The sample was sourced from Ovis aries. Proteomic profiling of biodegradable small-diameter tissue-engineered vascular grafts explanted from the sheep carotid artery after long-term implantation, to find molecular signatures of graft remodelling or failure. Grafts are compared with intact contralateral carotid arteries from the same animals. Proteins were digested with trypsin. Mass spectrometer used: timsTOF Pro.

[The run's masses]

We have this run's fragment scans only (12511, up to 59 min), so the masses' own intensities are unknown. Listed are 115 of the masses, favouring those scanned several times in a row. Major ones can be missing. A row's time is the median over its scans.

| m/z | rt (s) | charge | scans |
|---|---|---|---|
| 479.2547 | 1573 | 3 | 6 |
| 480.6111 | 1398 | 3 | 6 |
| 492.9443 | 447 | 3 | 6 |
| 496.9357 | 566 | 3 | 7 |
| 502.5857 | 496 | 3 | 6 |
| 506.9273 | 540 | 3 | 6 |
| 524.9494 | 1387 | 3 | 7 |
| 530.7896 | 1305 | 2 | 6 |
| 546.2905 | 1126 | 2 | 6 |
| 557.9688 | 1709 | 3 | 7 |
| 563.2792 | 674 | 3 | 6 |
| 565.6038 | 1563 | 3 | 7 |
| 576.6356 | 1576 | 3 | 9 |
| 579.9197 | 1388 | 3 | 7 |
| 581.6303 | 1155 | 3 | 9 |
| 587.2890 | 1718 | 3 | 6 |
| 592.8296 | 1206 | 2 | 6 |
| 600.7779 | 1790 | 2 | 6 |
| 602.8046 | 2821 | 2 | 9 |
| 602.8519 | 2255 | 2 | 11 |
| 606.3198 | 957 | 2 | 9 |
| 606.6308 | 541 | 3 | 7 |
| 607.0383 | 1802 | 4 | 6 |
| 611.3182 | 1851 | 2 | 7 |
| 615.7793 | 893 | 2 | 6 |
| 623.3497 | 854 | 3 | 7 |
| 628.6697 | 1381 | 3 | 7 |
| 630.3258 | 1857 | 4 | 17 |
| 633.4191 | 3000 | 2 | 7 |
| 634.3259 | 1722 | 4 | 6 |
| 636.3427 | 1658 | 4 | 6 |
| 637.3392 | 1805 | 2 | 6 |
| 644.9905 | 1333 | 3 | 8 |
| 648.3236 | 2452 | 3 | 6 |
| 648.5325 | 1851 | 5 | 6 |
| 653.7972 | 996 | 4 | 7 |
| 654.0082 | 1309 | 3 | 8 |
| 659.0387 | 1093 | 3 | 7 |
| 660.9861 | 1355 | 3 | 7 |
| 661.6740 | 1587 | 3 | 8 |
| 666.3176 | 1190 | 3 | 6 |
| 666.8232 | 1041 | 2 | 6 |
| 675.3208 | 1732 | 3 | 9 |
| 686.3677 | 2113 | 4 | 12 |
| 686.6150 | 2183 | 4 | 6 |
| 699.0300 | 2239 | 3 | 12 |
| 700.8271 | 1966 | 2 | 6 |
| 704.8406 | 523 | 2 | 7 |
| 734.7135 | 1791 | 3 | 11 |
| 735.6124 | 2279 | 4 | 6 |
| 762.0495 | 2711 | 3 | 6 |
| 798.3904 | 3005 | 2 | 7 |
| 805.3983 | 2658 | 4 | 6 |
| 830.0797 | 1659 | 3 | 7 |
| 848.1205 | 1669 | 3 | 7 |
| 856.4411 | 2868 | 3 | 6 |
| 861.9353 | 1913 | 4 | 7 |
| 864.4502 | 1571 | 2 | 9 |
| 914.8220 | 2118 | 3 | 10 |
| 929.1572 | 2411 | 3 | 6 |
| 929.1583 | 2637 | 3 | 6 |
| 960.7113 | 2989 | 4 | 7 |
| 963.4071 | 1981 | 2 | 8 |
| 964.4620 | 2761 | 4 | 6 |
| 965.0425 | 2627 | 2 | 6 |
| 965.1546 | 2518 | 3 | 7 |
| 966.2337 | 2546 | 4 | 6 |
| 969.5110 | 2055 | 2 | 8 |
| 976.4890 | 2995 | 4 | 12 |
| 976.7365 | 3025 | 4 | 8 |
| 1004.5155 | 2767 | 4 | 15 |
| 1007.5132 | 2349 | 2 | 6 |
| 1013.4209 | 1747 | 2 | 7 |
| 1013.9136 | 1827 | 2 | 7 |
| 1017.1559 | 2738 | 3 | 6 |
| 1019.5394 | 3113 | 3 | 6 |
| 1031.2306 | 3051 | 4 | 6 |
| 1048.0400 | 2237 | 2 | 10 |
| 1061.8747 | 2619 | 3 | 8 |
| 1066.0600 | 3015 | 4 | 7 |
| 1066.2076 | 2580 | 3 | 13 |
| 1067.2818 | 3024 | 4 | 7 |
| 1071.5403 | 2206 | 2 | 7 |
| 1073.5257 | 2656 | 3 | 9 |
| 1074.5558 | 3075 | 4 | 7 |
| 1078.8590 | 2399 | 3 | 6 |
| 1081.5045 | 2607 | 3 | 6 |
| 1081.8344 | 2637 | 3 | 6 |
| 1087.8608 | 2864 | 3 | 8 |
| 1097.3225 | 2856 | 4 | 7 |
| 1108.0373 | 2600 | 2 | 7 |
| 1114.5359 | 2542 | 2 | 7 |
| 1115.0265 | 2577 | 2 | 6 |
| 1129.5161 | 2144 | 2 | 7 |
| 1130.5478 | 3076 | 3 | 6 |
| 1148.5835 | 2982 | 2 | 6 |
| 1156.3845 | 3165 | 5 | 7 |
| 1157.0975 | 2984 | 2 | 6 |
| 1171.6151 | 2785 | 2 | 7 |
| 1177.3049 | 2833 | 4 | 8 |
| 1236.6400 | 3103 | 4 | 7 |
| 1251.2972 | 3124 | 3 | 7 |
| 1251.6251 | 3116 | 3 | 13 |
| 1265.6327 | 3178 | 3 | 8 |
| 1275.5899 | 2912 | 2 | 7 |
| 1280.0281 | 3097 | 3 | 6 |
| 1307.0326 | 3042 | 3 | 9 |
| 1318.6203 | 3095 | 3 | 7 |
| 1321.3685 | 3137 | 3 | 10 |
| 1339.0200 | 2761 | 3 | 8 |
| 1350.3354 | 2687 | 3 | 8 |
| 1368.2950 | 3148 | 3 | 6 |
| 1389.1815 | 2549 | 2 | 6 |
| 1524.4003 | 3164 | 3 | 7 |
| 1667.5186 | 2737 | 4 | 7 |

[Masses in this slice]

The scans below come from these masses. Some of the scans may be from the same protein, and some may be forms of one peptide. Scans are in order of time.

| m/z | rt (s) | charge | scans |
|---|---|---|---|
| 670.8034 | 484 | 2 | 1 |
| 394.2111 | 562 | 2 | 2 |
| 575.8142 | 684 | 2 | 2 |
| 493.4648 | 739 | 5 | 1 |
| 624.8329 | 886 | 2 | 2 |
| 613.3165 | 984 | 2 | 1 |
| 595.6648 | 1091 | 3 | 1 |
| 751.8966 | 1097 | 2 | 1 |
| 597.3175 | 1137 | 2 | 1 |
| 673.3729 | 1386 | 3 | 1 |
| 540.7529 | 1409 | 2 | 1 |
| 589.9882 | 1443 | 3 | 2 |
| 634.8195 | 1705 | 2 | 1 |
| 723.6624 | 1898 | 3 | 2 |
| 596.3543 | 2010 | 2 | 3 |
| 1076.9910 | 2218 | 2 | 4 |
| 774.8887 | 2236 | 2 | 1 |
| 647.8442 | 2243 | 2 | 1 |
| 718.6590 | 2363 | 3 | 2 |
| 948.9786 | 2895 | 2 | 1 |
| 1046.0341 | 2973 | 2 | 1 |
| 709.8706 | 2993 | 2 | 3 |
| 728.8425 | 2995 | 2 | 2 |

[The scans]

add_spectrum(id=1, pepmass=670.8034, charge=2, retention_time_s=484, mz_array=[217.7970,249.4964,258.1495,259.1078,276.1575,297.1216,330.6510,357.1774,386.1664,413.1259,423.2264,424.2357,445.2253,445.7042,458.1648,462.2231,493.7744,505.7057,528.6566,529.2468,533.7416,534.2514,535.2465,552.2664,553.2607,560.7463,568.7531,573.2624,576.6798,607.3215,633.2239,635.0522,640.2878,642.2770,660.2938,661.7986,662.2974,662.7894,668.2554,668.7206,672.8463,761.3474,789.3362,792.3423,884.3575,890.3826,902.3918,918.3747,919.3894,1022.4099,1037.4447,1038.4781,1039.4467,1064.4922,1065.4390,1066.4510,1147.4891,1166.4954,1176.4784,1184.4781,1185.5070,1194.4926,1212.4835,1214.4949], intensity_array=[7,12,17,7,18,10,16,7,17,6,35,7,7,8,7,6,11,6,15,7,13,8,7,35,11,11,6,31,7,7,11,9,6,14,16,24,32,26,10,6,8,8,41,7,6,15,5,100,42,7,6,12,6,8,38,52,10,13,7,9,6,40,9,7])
Annotated peaks:
276.16,y2 +EK
423.23,y3 +F
552.27,y4 +E
573.26,b5
660.29,b6 +S
330.65,b6²⁺
789.34,b7 +E
918.37,b8 +E
1065.44,b9 +F
1194.49,b10 +E
534.25,y4-H2O
535.25,y4-NH3
1166.50,y10-H2O
642.28,b6-H2O
386.17,b7-H2O²⁺
1176.48,b10-H2O
761.35,a7
890.38,a8
661.80,p-H2O²⁺
662.30,p-H2O²⁺ iso1
Top candidate: RGETESEEFEK 99%

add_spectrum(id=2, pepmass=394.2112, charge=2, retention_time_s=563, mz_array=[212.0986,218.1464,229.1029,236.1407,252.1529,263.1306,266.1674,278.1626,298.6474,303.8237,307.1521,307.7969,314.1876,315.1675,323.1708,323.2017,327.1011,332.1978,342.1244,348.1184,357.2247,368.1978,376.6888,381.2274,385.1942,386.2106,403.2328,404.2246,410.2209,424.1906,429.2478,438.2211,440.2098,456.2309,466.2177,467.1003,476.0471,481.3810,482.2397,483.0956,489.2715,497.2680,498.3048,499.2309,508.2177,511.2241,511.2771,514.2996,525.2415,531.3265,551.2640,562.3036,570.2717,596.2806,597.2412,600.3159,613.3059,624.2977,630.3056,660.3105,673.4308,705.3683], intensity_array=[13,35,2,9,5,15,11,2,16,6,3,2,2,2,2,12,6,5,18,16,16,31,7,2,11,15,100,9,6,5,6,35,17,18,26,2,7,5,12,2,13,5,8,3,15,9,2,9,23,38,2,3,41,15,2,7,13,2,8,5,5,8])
Annotated peaks:
218.15,y2 +AK
332.20,y3 +N
403.23,y4 +A
531.33,y5 +K
266.17,y5²⁺
385.19,b3 +C[+39.9949]LK
456.23,b4 +A
570.27,b5 +N
315.17,y3-NH3
386.21,y4-NH3
514.30,y5-NH3
438.22,b4-H2O
229.10,a2
Top candidate: C[+39.9949]LKANAK 35%

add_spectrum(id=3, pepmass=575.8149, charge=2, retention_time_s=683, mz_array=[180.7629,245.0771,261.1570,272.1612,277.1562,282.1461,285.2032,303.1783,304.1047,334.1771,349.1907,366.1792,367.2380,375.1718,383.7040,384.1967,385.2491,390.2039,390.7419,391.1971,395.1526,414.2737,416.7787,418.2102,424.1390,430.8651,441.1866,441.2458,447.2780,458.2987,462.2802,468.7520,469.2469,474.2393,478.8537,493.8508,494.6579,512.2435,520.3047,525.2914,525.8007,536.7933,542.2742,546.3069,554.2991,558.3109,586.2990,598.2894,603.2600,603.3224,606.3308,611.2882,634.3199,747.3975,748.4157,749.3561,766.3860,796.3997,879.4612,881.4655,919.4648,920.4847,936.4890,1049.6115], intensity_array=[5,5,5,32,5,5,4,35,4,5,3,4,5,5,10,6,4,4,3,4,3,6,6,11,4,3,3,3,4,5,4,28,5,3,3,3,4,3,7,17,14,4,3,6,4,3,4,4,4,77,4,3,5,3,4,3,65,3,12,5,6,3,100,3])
Annotated peaks:
303.18,y2 +QR
418.21,y3 +D
546.31,y4 +K
603.32,y5 +G
766.39,y6 +Y
879.46,y7 +L
936.49,y8 +G
468.75,y8²⁺
525.29,y9²⁺ +L
272.16,b3 +TLG
385.25,b4 +L
586.30,y5-NH3
749.36,y6-NH3
919.46,y8-NH3
367.24,b4-H2O
277.16,int(LY)
334.18,int(GLY)
349.19,int(YGK)
391.20,int(GLYG)
Top candidate: TLGLYGKDQR 99%

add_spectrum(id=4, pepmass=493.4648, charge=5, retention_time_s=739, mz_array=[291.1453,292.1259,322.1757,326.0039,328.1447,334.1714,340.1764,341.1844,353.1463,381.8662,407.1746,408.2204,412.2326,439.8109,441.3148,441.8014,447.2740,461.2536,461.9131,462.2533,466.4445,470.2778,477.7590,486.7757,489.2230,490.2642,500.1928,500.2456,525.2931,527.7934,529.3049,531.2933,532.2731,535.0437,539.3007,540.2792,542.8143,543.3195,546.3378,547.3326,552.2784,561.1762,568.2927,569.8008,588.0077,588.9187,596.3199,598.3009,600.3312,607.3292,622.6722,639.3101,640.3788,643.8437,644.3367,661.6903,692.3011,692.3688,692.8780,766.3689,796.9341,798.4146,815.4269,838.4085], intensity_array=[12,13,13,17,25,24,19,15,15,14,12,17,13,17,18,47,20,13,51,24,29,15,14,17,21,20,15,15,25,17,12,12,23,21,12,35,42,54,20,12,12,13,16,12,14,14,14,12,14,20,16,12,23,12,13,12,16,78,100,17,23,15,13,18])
Annotated peaks:
447.27,y4
546.34,y5 +V
815.43,y8 +PGD
408.22,y8²⁺
542.81,y10²⁺ +LR
600.33,y11²⁺ +D
643.84,y12²⁺ +S
692.37,y13²⁺ +P
461.91,y13³⁺
328.14,b3 +TPE
529.30,y5-NH3
644.34,y6-NH3
322.18,y6-H2O²⁺
798.41,y8-NH3
477.76,y9-NH3²⁺
766.37,b8-H2O
838.41,b9-NH3
532.27,b11-NH3²⁺
543.32,y10²⁺ iso1
Top candidate: TPEGSKSPAPKPSDLRPGDVSGKR 90%

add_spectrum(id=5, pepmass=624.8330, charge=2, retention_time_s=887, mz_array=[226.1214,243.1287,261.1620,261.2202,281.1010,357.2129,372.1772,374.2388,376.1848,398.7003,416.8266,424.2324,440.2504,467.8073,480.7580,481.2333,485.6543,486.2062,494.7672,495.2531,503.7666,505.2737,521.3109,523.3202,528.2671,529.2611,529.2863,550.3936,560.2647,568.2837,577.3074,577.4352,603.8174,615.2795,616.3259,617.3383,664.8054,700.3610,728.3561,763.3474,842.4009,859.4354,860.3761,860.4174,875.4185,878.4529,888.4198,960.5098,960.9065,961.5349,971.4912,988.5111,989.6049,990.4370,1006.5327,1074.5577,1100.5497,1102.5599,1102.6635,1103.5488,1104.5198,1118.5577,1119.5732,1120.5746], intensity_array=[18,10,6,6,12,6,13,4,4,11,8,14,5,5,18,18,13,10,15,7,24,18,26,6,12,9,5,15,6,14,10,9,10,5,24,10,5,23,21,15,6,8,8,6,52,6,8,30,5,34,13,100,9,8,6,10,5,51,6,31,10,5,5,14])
Annotated peaks:
374.24,y3 +LNK
521.31,y4 +F
1006.53,y8
503.77,y8²⁺
568.28,y9²⁺ +E
372.18,b3 +IEE
528.27,b4 +R
728.36,b6 +AE
875.42,b7 +F
988.51,b8 +L
494.77,b8²⁺
1102.56,b9 +N
357.21,y3-NH3
495.25,y8-NH3²⁺
1118.56,y9-NH3
971.49,b8-NH3
700.36,a6
960.51,a8
1074.56,a9
616.33,p-NH3²⁺
261.16,int(FL)
Top candidate: IEERAEFLNK 99%

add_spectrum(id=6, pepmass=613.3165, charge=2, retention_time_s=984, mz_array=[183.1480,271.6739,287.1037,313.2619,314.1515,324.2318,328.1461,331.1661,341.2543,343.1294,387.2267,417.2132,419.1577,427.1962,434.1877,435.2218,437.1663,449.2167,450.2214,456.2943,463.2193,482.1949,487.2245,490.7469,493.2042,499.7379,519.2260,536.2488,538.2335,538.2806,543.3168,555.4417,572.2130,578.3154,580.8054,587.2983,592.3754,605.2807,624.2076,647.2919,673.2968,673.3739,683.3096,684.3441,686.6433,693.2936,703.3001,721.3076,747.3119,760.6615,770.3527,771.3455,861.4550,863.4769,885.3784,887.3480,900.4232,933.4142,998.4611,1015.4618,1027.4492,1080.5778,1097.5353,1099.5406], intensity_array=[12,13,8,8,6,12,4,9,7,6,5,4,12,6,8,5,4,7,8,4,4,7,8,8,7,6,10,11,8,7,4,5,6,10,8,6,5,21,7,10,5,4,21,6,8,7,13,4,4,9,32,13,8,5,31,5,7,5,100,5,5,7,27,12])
Annotated peaks:
449.22,y4
536.25,y5 +S
683.31,y6 +F
770.35,y7 +S
885.38,y8 +D
998.46,y9 +L
499.74,y9²⁺
1097.54,y10 +V
341.25,b3 +KVL
543.32,b5 +DS
519.23,y5-NH3
434.19,y8-H2O²⁺
324.23,b3-NH3
313.26,a3
437.17,int(DSFS)
463.22,int(LDSF)
Top candidate: KVLDSFSNGMK 99%

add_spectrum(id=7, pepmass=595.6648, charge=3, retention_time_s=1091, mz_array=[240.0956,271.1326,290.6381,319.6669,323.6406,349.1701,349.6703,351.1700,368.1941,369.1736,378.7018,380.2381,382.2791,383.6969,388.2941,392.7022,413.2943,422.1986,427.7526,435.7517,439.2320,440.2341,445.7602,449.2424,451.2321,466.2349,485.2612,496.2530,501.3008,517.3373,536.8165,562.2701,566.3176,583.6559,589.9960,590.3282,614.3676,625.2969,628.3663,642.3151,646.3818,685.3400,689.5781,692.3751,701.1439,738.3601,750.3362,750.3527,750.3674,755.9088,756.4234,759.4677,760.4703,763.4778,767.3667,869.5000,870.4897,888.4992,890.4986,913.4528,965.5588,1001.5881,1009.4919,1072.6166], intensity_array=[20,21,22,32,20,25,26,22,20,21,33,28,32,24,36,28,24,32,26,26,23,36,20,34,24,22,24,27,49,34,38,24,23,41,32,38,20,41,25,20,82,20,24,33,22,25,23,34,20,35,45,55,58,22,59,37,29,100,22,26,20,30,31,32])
Annotated peaks:
388.29,y3 +LKK
517.34,y4 +E
646.38,y5 +E
759.47,y6 +L
380.24,y6²⁺
888.50,y7 +E
1001.59,y8 +L
501.30,y8²⁺
1072.62,y9 +A
536.82,y9²⁺
642.32,b5
392.70,b7²⁺ +AA
449.24,b8²⁺ +L
628.37,y5-H2O
870.49,y7-H2O
435.75,y7-H2O²⁺
692.38,y12-NH3²⁺
755.91,y13-H2O²⁺
368.19,b3-NH3
496.25,b4-NH3
625.30,b5-NH3
767.37,b7-NH3
383.70,b7-H2O²⁺
440.23,b8-H2O²⁺
1009.49,b9-NH3
590.00,p-NH3³⁺
485.26,int(LELE)
590.33,p-NH3³⁺ iso1
Top candidate: QKQQEAALELEELKK 99%

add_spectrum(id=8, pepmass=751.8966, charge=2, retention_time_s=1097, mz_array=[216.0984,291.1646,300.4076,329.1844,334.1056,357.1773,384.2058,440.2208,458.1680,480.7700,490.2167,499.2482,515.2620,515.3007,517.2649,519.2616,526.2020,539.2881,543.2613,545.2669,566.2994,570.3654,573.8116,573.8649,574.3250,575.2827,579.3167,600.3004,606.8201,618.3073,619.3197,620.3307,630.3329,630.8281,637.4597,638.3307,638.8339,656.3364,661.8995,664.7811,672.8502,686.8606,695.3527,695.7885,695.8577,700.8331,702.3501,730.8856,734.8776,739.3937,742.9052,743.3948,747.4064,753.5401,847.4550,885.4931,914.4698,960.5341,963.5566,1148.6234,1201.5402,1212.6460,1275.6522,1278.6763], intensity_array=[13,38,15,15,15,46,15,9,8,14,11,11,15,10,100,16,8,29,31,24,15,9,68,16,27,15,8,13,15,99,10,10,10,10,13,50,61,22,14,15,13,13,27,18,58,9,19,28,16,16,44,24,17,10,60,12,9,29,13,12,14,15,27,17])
Annotated peaks:
291.16,y3 +GSK
517.26,y5 +PE
618.31,y6 +T
847.46,y8 +TK
960.53,y9 +L
480.77,y9²⁺
573.81,y10²⁺ +W
1275.65,y11 +E
638.33,y11²⁺
695.35,y12²⁺ +N
357.18,b3 +INE
543.26,b4 +W
656.34,b5 +L
885.49,b7 +TK
1212.65,b10 +TPE
606.82,b10²⁺
499.25,y5-H2O
600.30,y6-H2O
329.18,a3
515.26,a4
742.91,p-H2O²⁺
743.39,p-NH3²⁺
638.83,y11²⁺ iso1
Top candidate: INEWLTKTPEGSK 99%

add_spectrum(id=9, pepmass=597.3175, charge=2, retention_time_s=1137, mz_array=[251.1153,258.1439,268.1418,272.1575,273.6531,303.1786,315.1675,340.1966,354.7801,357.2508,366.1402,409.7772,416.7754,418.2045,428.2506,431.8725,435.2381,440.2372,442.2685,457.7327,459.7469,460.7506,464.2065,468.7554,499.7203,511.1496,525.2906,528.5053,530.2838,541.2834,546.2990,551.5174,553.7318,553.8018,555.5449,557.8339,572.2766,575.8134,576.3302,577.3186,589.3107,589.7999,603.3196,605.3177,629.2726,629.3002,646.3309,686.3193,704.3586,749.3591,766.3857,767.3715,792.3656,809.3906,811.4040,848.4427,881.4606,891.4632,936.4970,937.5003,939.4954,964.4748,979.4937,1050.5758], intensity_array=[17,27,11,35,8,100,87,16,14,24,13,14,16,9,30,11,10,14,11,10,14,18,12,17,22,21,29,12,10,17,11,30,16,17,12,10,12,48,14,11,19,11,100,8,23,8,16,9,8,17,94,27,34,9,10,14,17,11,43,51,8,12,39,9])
Relative to scan 3, this peptide measures about 43.01 Da heavier. Shared peaks include that scan's y2, y3, y4, y5, y6, y8, y8²⁺ and y9²⁺. Shifted by that mass: scan 3's b3 to 315.17, b4 to 428.25.
Annotated peaks:
303.18,y2 +QR
418.20,y3 +D
546.30,y4 +K
603.32,y5 +G
766.39,y6 +Y
440.24,y7²⁺ +L
936.50,y8 +G
468.76,y8²⁺
525.29,y9²⁺ +L
258.14,b2 +[+43.0058]-TL
315.17,b3 +G
428.25,b4 +L
891.46,b8
749.36,y6-NH3
459.75,y8-H2O²⁺
937.50,y8 iso1
Top candidate: [+43.0058]-TLGLYGKDQR 85%

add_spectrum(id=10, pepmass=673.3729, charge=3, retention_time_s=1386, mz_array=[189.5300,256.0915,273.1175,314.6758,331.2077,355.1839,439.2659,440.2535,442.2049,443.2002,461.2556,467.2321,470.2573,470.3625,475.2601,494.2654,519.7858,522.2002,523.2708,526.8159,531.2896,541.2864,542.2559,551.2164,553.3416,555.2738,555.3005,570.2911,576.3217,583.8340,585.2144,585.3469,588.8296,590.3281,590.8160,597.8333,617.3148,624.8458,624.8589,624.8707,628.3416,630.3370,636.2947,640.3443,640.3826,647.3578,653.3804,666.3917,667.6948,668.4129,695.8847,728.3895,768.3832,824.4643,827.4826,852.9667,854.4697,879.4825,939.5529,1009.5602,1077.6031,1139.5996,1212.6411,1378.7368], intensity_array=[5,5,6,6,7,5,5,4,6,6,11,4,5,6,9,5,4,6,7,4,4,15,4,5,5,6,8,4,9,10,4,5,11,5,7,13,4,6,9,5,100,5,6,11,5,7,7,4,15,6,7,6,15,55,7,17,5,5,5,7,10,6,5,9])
Annotated peaks:
331.21,y3 +GVR
531.29,y5 +AE
628.34,y6 +P
314.68,y6²⁺
824.46,y8 +PV
1139.60,y11 +SDL
1378.74,y14 +PAA
852.97,y17²⁺ +PTK
640.38,b6
440.25,b9²⁺ +PAA
541.29,b11²⁺ +SD
597.83,b12²⁺ +L
695.88,b14²⁺ +PV
494.27,b5-H2O
475.26,b10-NH3²⁺
588.83,b12-H2O²⁺
667.69,p-NH3³⁺
1009.56,p²⁺
Top candidate: [+43.0058]-AAKPTKPAASDLPVPAEGVR 35%

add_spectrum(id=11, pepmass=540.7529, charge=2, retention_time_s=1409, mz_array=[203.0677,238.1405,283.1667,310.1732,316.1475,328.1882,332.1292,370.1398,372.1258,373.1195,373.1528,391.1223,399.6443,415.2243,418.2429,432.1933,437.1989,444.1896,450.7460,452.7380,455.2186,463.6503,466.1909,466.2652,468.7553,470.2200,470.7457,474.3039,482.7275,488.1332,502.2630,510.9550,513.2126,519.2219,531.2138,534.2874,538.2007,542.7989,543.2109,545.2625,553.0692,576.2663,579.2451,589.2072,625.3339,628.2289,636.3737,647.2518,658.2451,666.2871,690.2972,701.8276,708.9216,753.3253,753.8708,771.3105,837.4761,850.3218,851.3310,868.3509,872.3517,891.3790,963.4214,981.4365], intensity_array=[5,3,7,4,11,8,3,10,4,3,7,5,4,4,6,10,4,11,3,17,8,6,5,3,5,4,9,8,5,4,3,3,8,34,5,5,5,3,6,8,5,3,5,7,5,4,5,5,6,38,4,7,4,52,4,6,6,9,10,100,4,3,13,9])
Annotated peaks:
432.19,y4
519.22,y5 +S
666.29,y6 +F
753.33,y7 +S
868.35,y8 +D
981.44,y9 +L
328.19,b3 +VLD
415.22,b4 +S
851.33,y8-NH3
963.42,y9-H2O
310.17,b3-H2O
203.07,int(DS)
373.12,int(SN[-17.0265]GM)
Top candidate: VLDSFSN[-17.0265]GMK 70%

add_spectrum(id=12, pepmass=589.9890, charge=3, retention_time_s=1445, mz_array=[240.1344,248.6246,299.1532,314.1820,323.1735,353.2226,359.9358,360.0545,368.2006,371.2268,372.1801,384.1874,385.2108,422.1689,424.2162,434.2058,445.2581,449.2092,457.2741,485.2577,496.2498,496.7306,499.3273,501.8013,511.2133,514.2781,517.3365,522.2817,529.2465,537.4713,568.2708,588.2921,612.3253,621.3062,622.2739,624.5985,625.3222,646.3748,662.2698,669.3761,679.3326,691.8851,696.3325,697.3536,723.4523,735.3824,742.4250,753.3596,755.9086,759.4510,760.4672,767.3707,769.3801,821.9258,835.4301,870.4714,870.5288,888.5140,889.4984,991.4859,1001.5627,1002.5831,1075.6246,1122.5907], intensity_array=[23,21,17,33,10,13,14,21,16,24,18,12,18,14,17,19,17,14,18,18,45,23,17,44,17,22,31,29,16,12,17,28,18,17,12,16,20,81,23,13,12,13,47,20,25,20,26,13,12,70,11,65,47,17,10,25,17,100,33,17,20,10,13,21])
Relative to scan 7, the neutral mass is about 17.03 Da lighter. Recurring here: scan 7's y4, y5, y6 and y7. Shifted by that mass, divided by the ion's charge: scan 7's b7²⁺ to 384.19.
Annotated peaks:
517.34,y4
646.37,y5 +E
759.45,y6 +L
888.51,y7 +E
240.13,b2 +[-17.0265]-QK
496.25,b4 +QQ
248.62,b4²⁺
696.33,b6 +EA
767.37,b7 +A
384.19,b7²⁺
1122.59,b10 +LEL
499.33,y4-H2O
742.43,y6-NH3
371.23,y6-H2O²⁺
691.89,y12-H2O²⁺
755.91,y13-H2O²⁺
991.49,b9-H2O
496.73,b9-NH3²⁺
385.21,int(EAAL)
485.26,int(LELE)
Top candidate: [-17.0265]-QKQQEAALELEELKK 99%

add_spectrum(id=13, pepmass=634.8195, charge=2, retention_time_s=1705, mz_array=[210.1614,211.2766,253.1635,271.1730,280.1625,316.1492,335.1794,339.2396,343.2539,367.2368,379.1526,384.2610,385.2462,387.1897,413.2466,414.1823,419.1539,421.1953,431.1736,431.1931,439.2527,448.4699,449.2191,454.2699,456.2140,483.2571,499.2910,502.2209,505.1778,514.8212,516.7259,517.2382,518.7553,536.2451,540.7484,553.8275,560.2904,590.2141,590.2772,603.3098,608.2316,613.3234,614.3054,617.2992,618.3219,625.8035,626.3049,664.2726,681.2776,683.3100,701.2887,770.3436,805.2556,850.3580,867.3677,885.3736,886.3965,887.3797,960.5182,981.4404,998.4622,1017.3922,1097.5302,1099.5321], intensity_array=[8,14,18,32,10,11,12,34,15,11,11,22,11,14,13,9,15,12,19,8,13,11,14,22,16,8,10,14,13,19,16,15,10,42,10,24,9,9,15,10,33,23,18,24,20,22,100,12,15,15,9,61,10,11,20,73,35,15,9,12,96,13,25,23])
Relative to scan 6, this peptide measures about 43.01 Da heavier. Shared peaks include that scan's y4, y5, y6, y7, y8, y9 and y10. Moved by the same mass: that scan's b3 to 384.26.
Annotated peaks:
335.18,y3 +GMK
449.22,y4 +N
536.25,y5 +S
683.31,y6 +F
770.34,y7 +S
885.37,y8 +D
998.46,y9 +L
1097.53,y10 +V
271.17,b2 +K[+43.0058]V
384.26,b3 +L
499.29,b4 +D
867.37,y8-H2O
981.44,y9-NH3
540.75,y10-NH3²⁺
253.16,b2-H2O
367.24,b3-NH3
625.80,p-H2O²⁺
626.30,p-NH3²⁺
316.15,int(LDS)
Top candidate: K[+43.0058]VLDSFSNGMK 60% / [+43.0058]-KVLDSFSNGMK 25%
These differ only in where the modification sits.

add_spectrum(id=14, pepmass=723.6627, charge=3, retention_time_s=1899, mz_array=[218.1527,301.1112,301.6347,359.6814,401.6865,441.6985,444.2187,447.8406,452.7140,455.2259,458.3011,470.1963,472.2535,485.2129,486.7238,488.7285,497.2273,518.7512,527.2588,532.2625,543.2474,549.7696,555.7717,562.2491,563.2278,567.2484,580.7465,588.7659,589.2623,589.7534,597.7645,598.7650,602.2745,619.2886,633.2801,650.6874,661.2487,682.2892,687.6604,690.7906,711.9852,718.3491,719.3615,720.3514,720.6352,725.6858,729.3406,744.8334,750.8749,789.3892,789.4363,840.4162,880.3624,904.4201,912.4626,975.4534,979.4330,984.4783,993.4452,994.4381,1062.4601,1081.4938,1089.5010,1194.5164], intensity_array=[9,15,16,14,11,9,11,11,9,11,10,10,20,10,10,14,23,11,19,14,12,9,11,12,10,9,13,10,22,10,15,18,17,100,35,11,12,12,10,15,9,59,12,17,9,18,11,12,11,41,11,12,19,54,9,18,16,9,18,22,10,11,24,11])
Annotated peaks:
472.25,y4
619.29,y5 +M[+15.9949]
718.35,y6 +V
359.68,y6²⁺
789.39,y7 +A
904.42,y8 +D
452.71,y8²⁺
975.45,y9 +A
1089.50,y10 +N
588.77,y11²⁺ +S
880.36,b7
993.45,b8 +L
497.23,b8²⁺
1194.52,b10 +SN
597.76,b10²⁺
633.28,b11²⁺ +A
690.79,b12²⁺ +D
455.23,y4-NH3
301.63,y5-NH3²⁺
840.42,y8-CH4SO
1062.46,b9-H2O
589.26,b10-NH3²⁺
682.29,b12-NH3²⁺
Top candidate: FFEHFGDLSNADAVM[+15.9949]NNPK 99%

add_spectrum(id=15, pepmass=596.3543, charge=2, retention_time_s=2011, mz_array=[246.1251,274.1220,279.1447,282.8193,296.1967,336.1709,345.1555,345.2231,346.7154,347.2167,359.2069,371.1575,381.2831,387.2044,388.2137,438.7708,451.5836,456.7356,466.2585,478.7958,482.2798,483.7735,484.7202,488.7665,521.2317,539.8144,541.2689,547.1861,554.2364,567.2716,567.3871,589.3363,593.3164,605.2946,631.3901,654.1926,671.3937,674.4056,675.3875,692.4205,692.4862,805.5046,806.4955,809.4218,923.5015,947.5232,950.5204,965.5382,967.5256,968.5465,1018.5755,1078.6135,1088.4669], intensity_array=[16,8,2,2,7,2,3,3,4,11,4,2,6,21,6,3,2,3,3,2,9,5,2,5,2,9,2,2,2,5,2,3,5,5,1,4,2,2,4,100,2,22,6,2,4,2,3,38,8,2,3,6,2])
Annotated peaks:
345.22,y3 +GIR
482.28,y4 +H
692.42,y6 +PI
346.72,y6²⁺
805.50,y7 +L
965.54,y8 +C[+57.0215]
1078.61,y9 +L
539.81,y9²⁺
387.20,b3 +LLC[+57.0215]
675.39,y6-NH3
359.21,a3
246.13,int(LC[+57.0215]-CO)
274.12,int(LC[+57.0215])
Top candidate: LLC[+57.0215]LPIHGIR 99%

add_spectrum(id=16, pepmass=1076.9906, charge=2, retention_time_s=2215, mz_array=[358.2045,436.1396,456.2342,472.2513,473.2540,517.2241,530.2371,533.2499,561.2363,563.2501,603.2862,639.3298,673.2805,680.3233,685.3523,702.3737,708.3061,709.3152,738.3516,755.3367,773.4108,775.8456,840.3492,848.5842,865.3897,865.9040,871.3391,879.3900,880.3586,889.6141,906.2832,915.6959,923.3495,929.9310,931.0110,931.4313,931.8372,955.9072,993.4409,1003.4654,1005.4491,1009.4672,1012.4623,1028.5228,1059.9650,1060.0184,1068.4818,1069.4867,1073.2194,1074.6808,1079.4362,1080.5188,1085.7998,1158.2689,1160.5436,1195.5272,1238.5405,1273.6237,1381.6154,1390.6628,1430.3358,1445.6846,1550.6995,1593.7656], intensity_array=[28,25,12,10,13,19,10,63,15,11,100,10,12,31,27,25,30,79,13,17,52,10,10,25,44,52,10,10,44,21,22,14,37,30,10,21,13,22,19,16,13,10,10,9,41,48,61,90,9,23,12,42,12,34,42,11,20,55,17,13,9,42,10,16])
Relative to scan 14, this peptide measures about 16.00 Da lighter. Shared peaks include scan 14's b7, b8 and y4. Shifted by that mass: that scan's y5 to 603.29.
Annotated peaks:
358.20,y3 +NPK
472.25,y4 +N
603.29,y5 +M
702.37,y6 +V
773.41,y7 +A
1160.54,y11
1273.62,y12 +L
1445.68,y14 +GD
865.39,y16²⁺ +HF
929.93,y17²⁺ +E
1003.47,y18²⁺ +F
561.24,b4
708.31,b5 +F
880.36,b7 +GD
993.44,b8 +L
1550.70,b14
775.85,b14²⁺
533.25,a4
680.32,a5
1068.48,p-NH3²⁺
Top candidate: FFEHFGDLSNADAVMNNPK 99%

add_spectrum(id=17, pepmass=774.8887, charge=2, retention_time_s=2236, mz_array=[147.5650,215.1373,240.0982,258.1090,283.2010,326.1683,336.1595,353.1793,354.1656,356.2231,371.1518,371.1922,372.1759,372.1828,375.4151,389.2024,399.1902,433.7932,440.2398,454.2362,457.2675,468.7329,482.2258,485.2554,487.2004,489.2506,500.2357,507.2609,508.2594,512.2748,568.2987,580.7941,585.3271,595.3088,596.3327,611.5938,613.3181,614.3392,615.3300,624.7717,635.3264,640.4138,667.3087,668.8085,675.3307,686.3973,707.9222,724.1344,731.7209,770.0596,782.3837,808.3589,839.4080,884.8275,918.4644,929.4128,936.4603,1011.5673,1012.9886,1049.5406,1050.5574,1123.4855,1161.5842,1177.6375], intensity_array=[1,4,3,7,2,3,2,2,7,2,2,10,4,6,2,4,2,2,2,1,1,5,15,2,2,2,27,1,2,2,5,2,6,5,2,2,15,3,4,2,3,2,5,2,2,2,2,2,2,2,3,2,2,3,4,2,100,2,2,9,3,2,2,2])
Annotated peaks:
507.26,y4
782.38,y6 +FQ
839.41,y7 +G
936.46,y8 +P
468.73,y8²⁺
1049.54,y9 +I
372.18,b3 +ELE
500.24,b4 +Q
613.32,b5 +I
489.25,y4-H2O
580.79,y10-NH3²⁺
354.17,b3-H2O
482.23,b4-H2O
595.31,b5-H2O
215.14,a2
585.33,a5
240.10,int(EQ-H2O)
258.11,int(EQ)
353.18,int(LEQ-H2O)
371.19,int(LEQ)
Top candidate: ELEQIPGFQC[+57.0215]LSK 99%

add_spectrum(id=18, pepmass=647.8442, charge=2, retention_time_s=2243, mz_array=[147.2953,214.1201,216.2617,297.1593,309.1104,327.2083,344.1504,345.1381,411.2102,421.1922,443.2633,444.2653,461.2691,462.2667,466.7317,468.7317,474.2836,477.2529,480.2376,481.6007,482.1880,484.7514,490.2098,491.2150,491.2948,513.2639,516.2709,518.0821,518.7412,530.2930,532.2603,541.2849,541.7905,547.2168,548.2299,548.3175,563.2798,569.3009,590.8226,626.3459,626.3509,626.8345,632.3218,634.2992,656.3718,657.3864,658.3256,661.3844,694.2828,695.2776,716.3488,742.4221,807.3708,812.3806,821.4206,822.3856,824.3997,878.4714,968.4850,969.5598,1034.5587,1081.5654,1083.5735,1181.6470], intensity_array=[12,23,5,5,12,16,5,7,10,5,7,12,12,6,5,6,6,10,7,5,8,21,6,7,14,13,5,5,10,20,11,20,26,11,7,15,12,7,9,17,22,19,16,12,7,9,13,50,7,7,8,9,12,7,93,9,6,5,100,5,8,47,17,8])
Annotated peaks:
461.27,y4
661.38,y6 +LS
821.42,y7 +C[+57.0215]
411.21,y7²⁺
968.49,y8 +F
484.75,y8²⁺
1081.57,y9 +I
541.28,y9²⁺
590.82,y10²⁺ +V
214.12,b2 +[+43.0058]-AV
327.21,b3 +I
634.30,b5 +FC[+57.0215]
443.26,y4-H2O
530.29,y5-H2O
421.19,int(IFC[+57.0215])
541.79,y9²⁺ iso1
Top candidate: [+43.0058]-AVIFC[+57.0215]LSADKK 90%

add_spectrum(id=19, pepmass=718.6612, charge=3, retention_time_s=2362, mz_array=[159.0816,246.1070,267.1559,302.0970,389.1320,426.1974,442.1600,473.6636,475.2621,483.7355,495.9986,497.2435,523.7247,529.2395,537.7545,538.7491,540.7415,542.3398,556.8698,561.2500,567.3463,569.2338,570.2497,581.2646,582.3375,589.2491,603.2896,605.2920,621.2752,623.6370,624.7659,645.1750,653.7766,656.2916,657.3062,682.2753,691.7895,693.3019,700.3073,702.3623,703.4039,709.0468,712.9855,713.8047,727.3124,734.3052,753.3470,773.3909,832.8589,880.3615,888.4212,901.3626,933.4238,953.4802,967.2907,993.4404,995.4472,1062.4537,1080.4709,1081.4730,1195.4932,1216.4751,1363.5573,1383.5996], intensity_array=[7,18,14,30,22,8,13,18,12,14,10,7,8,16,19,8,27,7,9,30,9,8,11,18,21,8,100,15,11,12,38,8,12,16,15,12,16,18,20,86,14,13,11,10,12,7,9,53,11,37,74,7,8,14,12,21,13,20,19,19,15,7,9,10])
Annotated peaks:
603.29,y5
702.36,y6 +V
773.39,y7 +A
888.42,y8 +D
561.25,b4
880.36,b7 +FGD
993.44,b8 +L
1080.47,b9 +S
540.74,b9²⁺
1062.45,b9-H2O
589.25,b10-NH3²⁺
624.77,b11-NH3²⁺
1363.56,b12-NH3
682.28,b12-NH3²⁺
832.86,b15-NH3²⁺
1081.47,b9 iso1
Top candidate: FFEHFGDLSNADAVMNNPK as its M+1 isotope 45% / FFEHFGDLSN[+0.9840]ADAVMNNPK 45%
The 1 Da shift has two readings: isotope or deamidation.

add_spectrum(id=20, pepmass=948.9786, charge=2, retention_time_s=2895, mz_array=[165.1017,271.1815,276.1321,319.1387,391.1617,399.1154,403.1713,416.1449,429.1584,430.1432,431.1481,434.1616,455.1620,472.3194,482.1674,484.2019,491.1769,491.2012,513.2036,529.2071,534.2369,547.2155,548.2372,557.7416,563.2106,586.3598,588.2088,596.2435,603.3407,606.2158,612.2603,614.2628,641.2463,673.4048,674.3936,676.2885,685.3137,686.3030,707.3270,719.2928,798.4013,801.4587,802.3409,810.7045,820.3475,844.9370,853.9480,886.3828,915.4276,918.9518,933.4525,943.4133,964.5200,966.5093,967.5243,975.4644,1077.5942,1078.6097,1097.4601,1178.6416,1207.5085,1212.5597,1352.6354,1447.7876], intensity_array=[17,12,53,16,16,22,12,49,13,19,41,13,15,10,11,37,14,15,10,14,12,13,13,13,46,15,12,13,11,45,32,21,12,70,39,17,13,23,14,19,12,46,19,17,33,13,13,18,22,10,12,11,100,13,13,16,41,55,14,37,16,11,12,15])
Annotated peaks:
472.32,y4
586.36,y5 +N
673.40,y6 +S
801.46,y7 +Q
964.52,y8 +Y
1077.59,y9 +L
1178.64,y10 +T
853.95,y15²⁺
319.14,b2 +[+43.0058]-FQ
434.16,b3 +D
606.22,b5 +GD
719.29,b6 +L
820.35,b7 +T
271.18,y2-NH3
844.94,y15-H2O²⁺
588.21,b5-H2O
802.34,b7-H2O
915.43,b8-H2O
1207.51,b10-NH3
Top candidate: [+43.0058]-FQDGDLTLYQSNAILR 85%

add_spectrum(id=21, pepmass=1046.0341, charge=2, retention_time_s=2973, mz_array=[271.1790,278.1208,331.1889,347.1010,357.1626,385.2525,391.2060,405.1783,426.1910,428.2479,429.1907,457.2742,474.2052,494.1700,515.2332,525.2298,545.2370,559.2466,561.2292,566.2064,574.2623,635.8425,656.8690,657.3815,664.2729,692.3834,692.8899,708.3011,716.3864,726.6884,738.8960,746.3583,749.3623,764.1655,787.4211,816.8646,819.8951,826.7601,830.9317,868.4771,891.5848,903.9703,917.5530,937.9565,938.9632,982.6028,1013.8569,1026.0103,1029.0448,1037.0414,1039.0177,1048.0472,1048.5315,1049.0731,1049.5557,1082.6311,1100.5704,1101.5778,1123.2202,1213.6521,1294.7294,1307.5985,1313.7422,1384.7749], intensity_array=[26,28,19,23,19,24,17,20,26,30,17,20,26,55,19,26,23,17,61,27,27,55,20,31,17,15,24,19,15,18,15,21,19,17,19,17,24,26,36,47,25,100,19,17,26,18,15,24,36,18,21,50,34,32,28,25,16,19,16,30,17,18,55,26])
Annotated peaks:
561.23,y5
708.30,y6 +F
545.24,b5
1100.57,b11
1213.65,b12 +I
656.87,b13²⁺ +V
692.38,b14²⁺ +A
938.96,b18²⁺
692.89,b14²⁺ iso1
1101.58,b11 iso1
Top candidate: AC[+57.0215]IAEKLGGSLIVAFEGC[+57.0215]PV 90%

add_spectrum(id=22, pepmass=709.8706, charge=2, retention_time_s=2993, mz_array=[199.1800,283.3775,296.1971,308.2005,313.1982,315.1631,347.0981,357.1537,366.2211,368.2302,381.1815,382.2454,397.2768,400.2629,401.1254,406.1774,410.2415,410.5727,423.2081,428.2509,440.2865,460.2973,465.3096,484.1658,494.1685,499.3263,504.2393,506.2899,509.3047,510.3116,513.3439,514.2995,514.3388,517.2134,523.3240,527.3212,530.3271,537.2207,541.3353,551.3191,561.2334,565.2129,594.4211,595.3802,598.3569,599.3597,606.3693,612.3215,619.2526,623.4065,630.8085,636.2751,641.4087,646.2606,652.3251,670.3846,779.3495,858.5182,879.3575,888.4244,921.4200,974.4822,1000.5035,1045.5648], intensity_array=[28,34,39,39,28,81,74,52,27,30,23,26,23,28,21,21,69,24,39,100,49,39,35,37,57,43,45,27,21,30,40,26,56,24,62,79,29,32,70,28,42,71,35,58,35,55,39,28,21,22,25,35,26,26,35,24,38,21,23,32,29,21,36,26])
Relative to scan 21, this peptide measures about 672.33 Da lighter. Shared peaks include that scan's y5. Shifted by that mass: that scan's b11 to 428.25 (b5 here), b12 to 541.34 (b6 here).
Annotated peaks:
561.23,y5
779.35,y7 +AF
315.16,b4
428.25,b5 +L
541.34,b6 +I
858.52,b9 +VAF
410.24,b5-H2O
523.32,b6-H2O
513.34,a6
Top candidate: LGGSLIVAFEGC[+57.0215]PV 90%

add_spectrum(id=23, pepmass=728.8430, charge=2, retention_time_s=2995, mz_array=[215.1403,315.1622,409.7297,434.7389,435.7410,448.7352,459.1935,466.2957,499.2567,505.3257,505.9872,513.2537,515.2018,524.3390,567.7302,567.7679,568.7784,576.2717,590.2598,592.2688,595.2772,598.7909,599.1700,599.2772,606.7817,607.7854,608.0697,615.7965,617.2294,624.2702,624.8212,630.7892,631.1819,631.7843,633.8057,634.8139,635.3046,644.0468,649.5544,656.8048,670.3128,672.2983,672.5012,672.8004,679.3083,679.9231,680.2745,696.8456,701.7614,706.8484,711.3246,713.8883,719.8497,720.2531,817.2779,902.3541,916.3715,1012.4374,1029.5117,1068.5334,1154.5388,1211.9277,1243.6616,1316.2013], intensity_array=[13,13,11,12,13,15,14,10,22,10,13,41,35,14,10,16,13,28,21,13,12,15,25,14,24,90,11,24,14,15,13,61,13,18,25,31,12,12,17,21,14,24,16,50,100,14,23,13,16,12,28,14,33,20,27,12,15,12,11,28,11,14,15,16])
Annotated peaks:
215.14,y2 +PV
599.17,y5 +E[+37.9469]GC[+57.0215]
817.28,y7 +AF
916.37,y8 +V
315.16,b4
719.85,p-H2O²⁺
Top candidate: LGGSLIVAFEGC[+57.0215]PV + a calcium ion in place of two protons (+37.947 Da) (site open) 40%

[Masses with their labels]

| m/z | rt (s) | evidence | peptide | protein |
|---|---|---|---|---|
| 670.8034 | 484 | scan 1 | RGETESEEFEK | CALD1 |
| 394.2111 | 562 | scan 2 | C[+39.9949]LKANAK (only a guess) | ITGB1, if the peptide is right |
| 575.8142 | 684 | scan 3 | TLGLYGKDQR | Uncharacterized protein (A0AC11EII5) |
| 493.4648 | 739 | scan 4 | TPEGSKSPAPKPSDLRPGDVSGKR | CALD1 |
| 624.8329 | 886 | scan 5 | IEERAEFLNK | CALD1 |
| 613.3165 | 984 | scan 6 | KVLDSFSNGMK | HBB (or a close relative) |
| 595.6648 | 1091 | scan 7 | QKQQEAALELEELKK | CALD1 |
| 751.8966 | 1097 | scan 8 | INEWLTKTPEGSK | CALD1 |
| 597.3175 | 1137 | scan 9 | [+43.0058]-TLGLYGKDQR | Uncharacterized protein (A0AC11EII5) |
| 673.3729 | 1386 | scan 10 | [+43.0058]-AAKPTKPAASDLPVPAEGVR (only a guess) | CALD1, if the peptide is right |
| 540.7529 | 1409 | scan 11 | VLDSFSN[-17.0265]GMK (uncertain) | HBB (or a close relative), if the peptide is right |
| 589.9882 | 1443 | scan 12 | [-17.0265]-QKQQEAALELEELKK | CALD1 |
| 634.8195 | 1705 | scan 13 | K[+43.0058]VLDSFSNGMK (site uncertain) | HBB (or a close relative) |
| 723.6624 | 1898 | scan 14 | FFEHFGDLSNADAVM[+15.9949]NNPK | HBB (or a close relative) |
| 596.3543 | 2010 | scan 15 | LLC[+57.0215]LPIHGIR | Inositol monophosphatase 1 (A0A836ACT4) |
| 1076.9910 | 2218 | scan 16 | FFEHFGDLSNADAVMNNPK | HBB (or a close relative) |
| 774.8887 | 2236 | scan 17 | ELEQIPGFQC[+57.0215]LSK | Serine hydrolase RBBP9 (A0A6P3EEQ6) |
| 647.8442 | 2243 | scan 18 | [+43.0058]-AVIFC[+57.0215]LSADKK | DSTN |
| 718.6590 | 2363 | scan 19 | FFEHFGDLSNADAVMNNPK as its M+1 isotope (uncertain) | HBB (or a close relative) |
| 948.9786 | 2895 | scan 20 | [+43.0058]-FQDGDLTLYQSNAILR | Uncharacterized protein (A0AC11EII5) |
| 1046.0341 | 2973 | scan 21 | AC[+57.0215]IAEKLGGSLIVAFEGC[+57.0215]PV | DSTN |
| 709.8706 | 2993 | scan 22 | LGGSLIVAFEGC[+57.0215]PV | DSTN |
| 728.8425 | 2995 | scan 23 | LGGSLIVAFEGC[+57.0215]PV, carrying a calcium ion in place of two protons (+37.947 Da) at an undetermined site (only a guess) | DSTN, if the peptide is right |

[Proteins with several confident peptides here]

- Scans 1, 4, 5, 7, 8 and 12: 5 peptides of Caldesmon 1 (CALD1, A0AC11AMB6). These scans cover residues 534-544, 547-561, 637-646 and 736-766 of its 783 residues. Scan 10 may belong here too.
- Scans 3, 9 and 20: 2 peptides of Uncharacterized protein (LOC105607169, A0AC11EII5). These scans cover residues 109-124 and 129-138 of its 263 residues.
- Scans 6, 13, 14, 16 and 19: 2 peptides of Hemoglobin subunit beta (HBB, P02075). These scans cover residues 40-58 and 65-75 of its 145 residues. Scan 11 may belong here too.
- Scans 18, 21 and 22: 3 peptides of Destrin, actin depolymerizing factor (DSTN, A0AC11CBU3). These scans cover residues 50-60 and 161-180 of its 180 residues. Scan 23 may belong here too.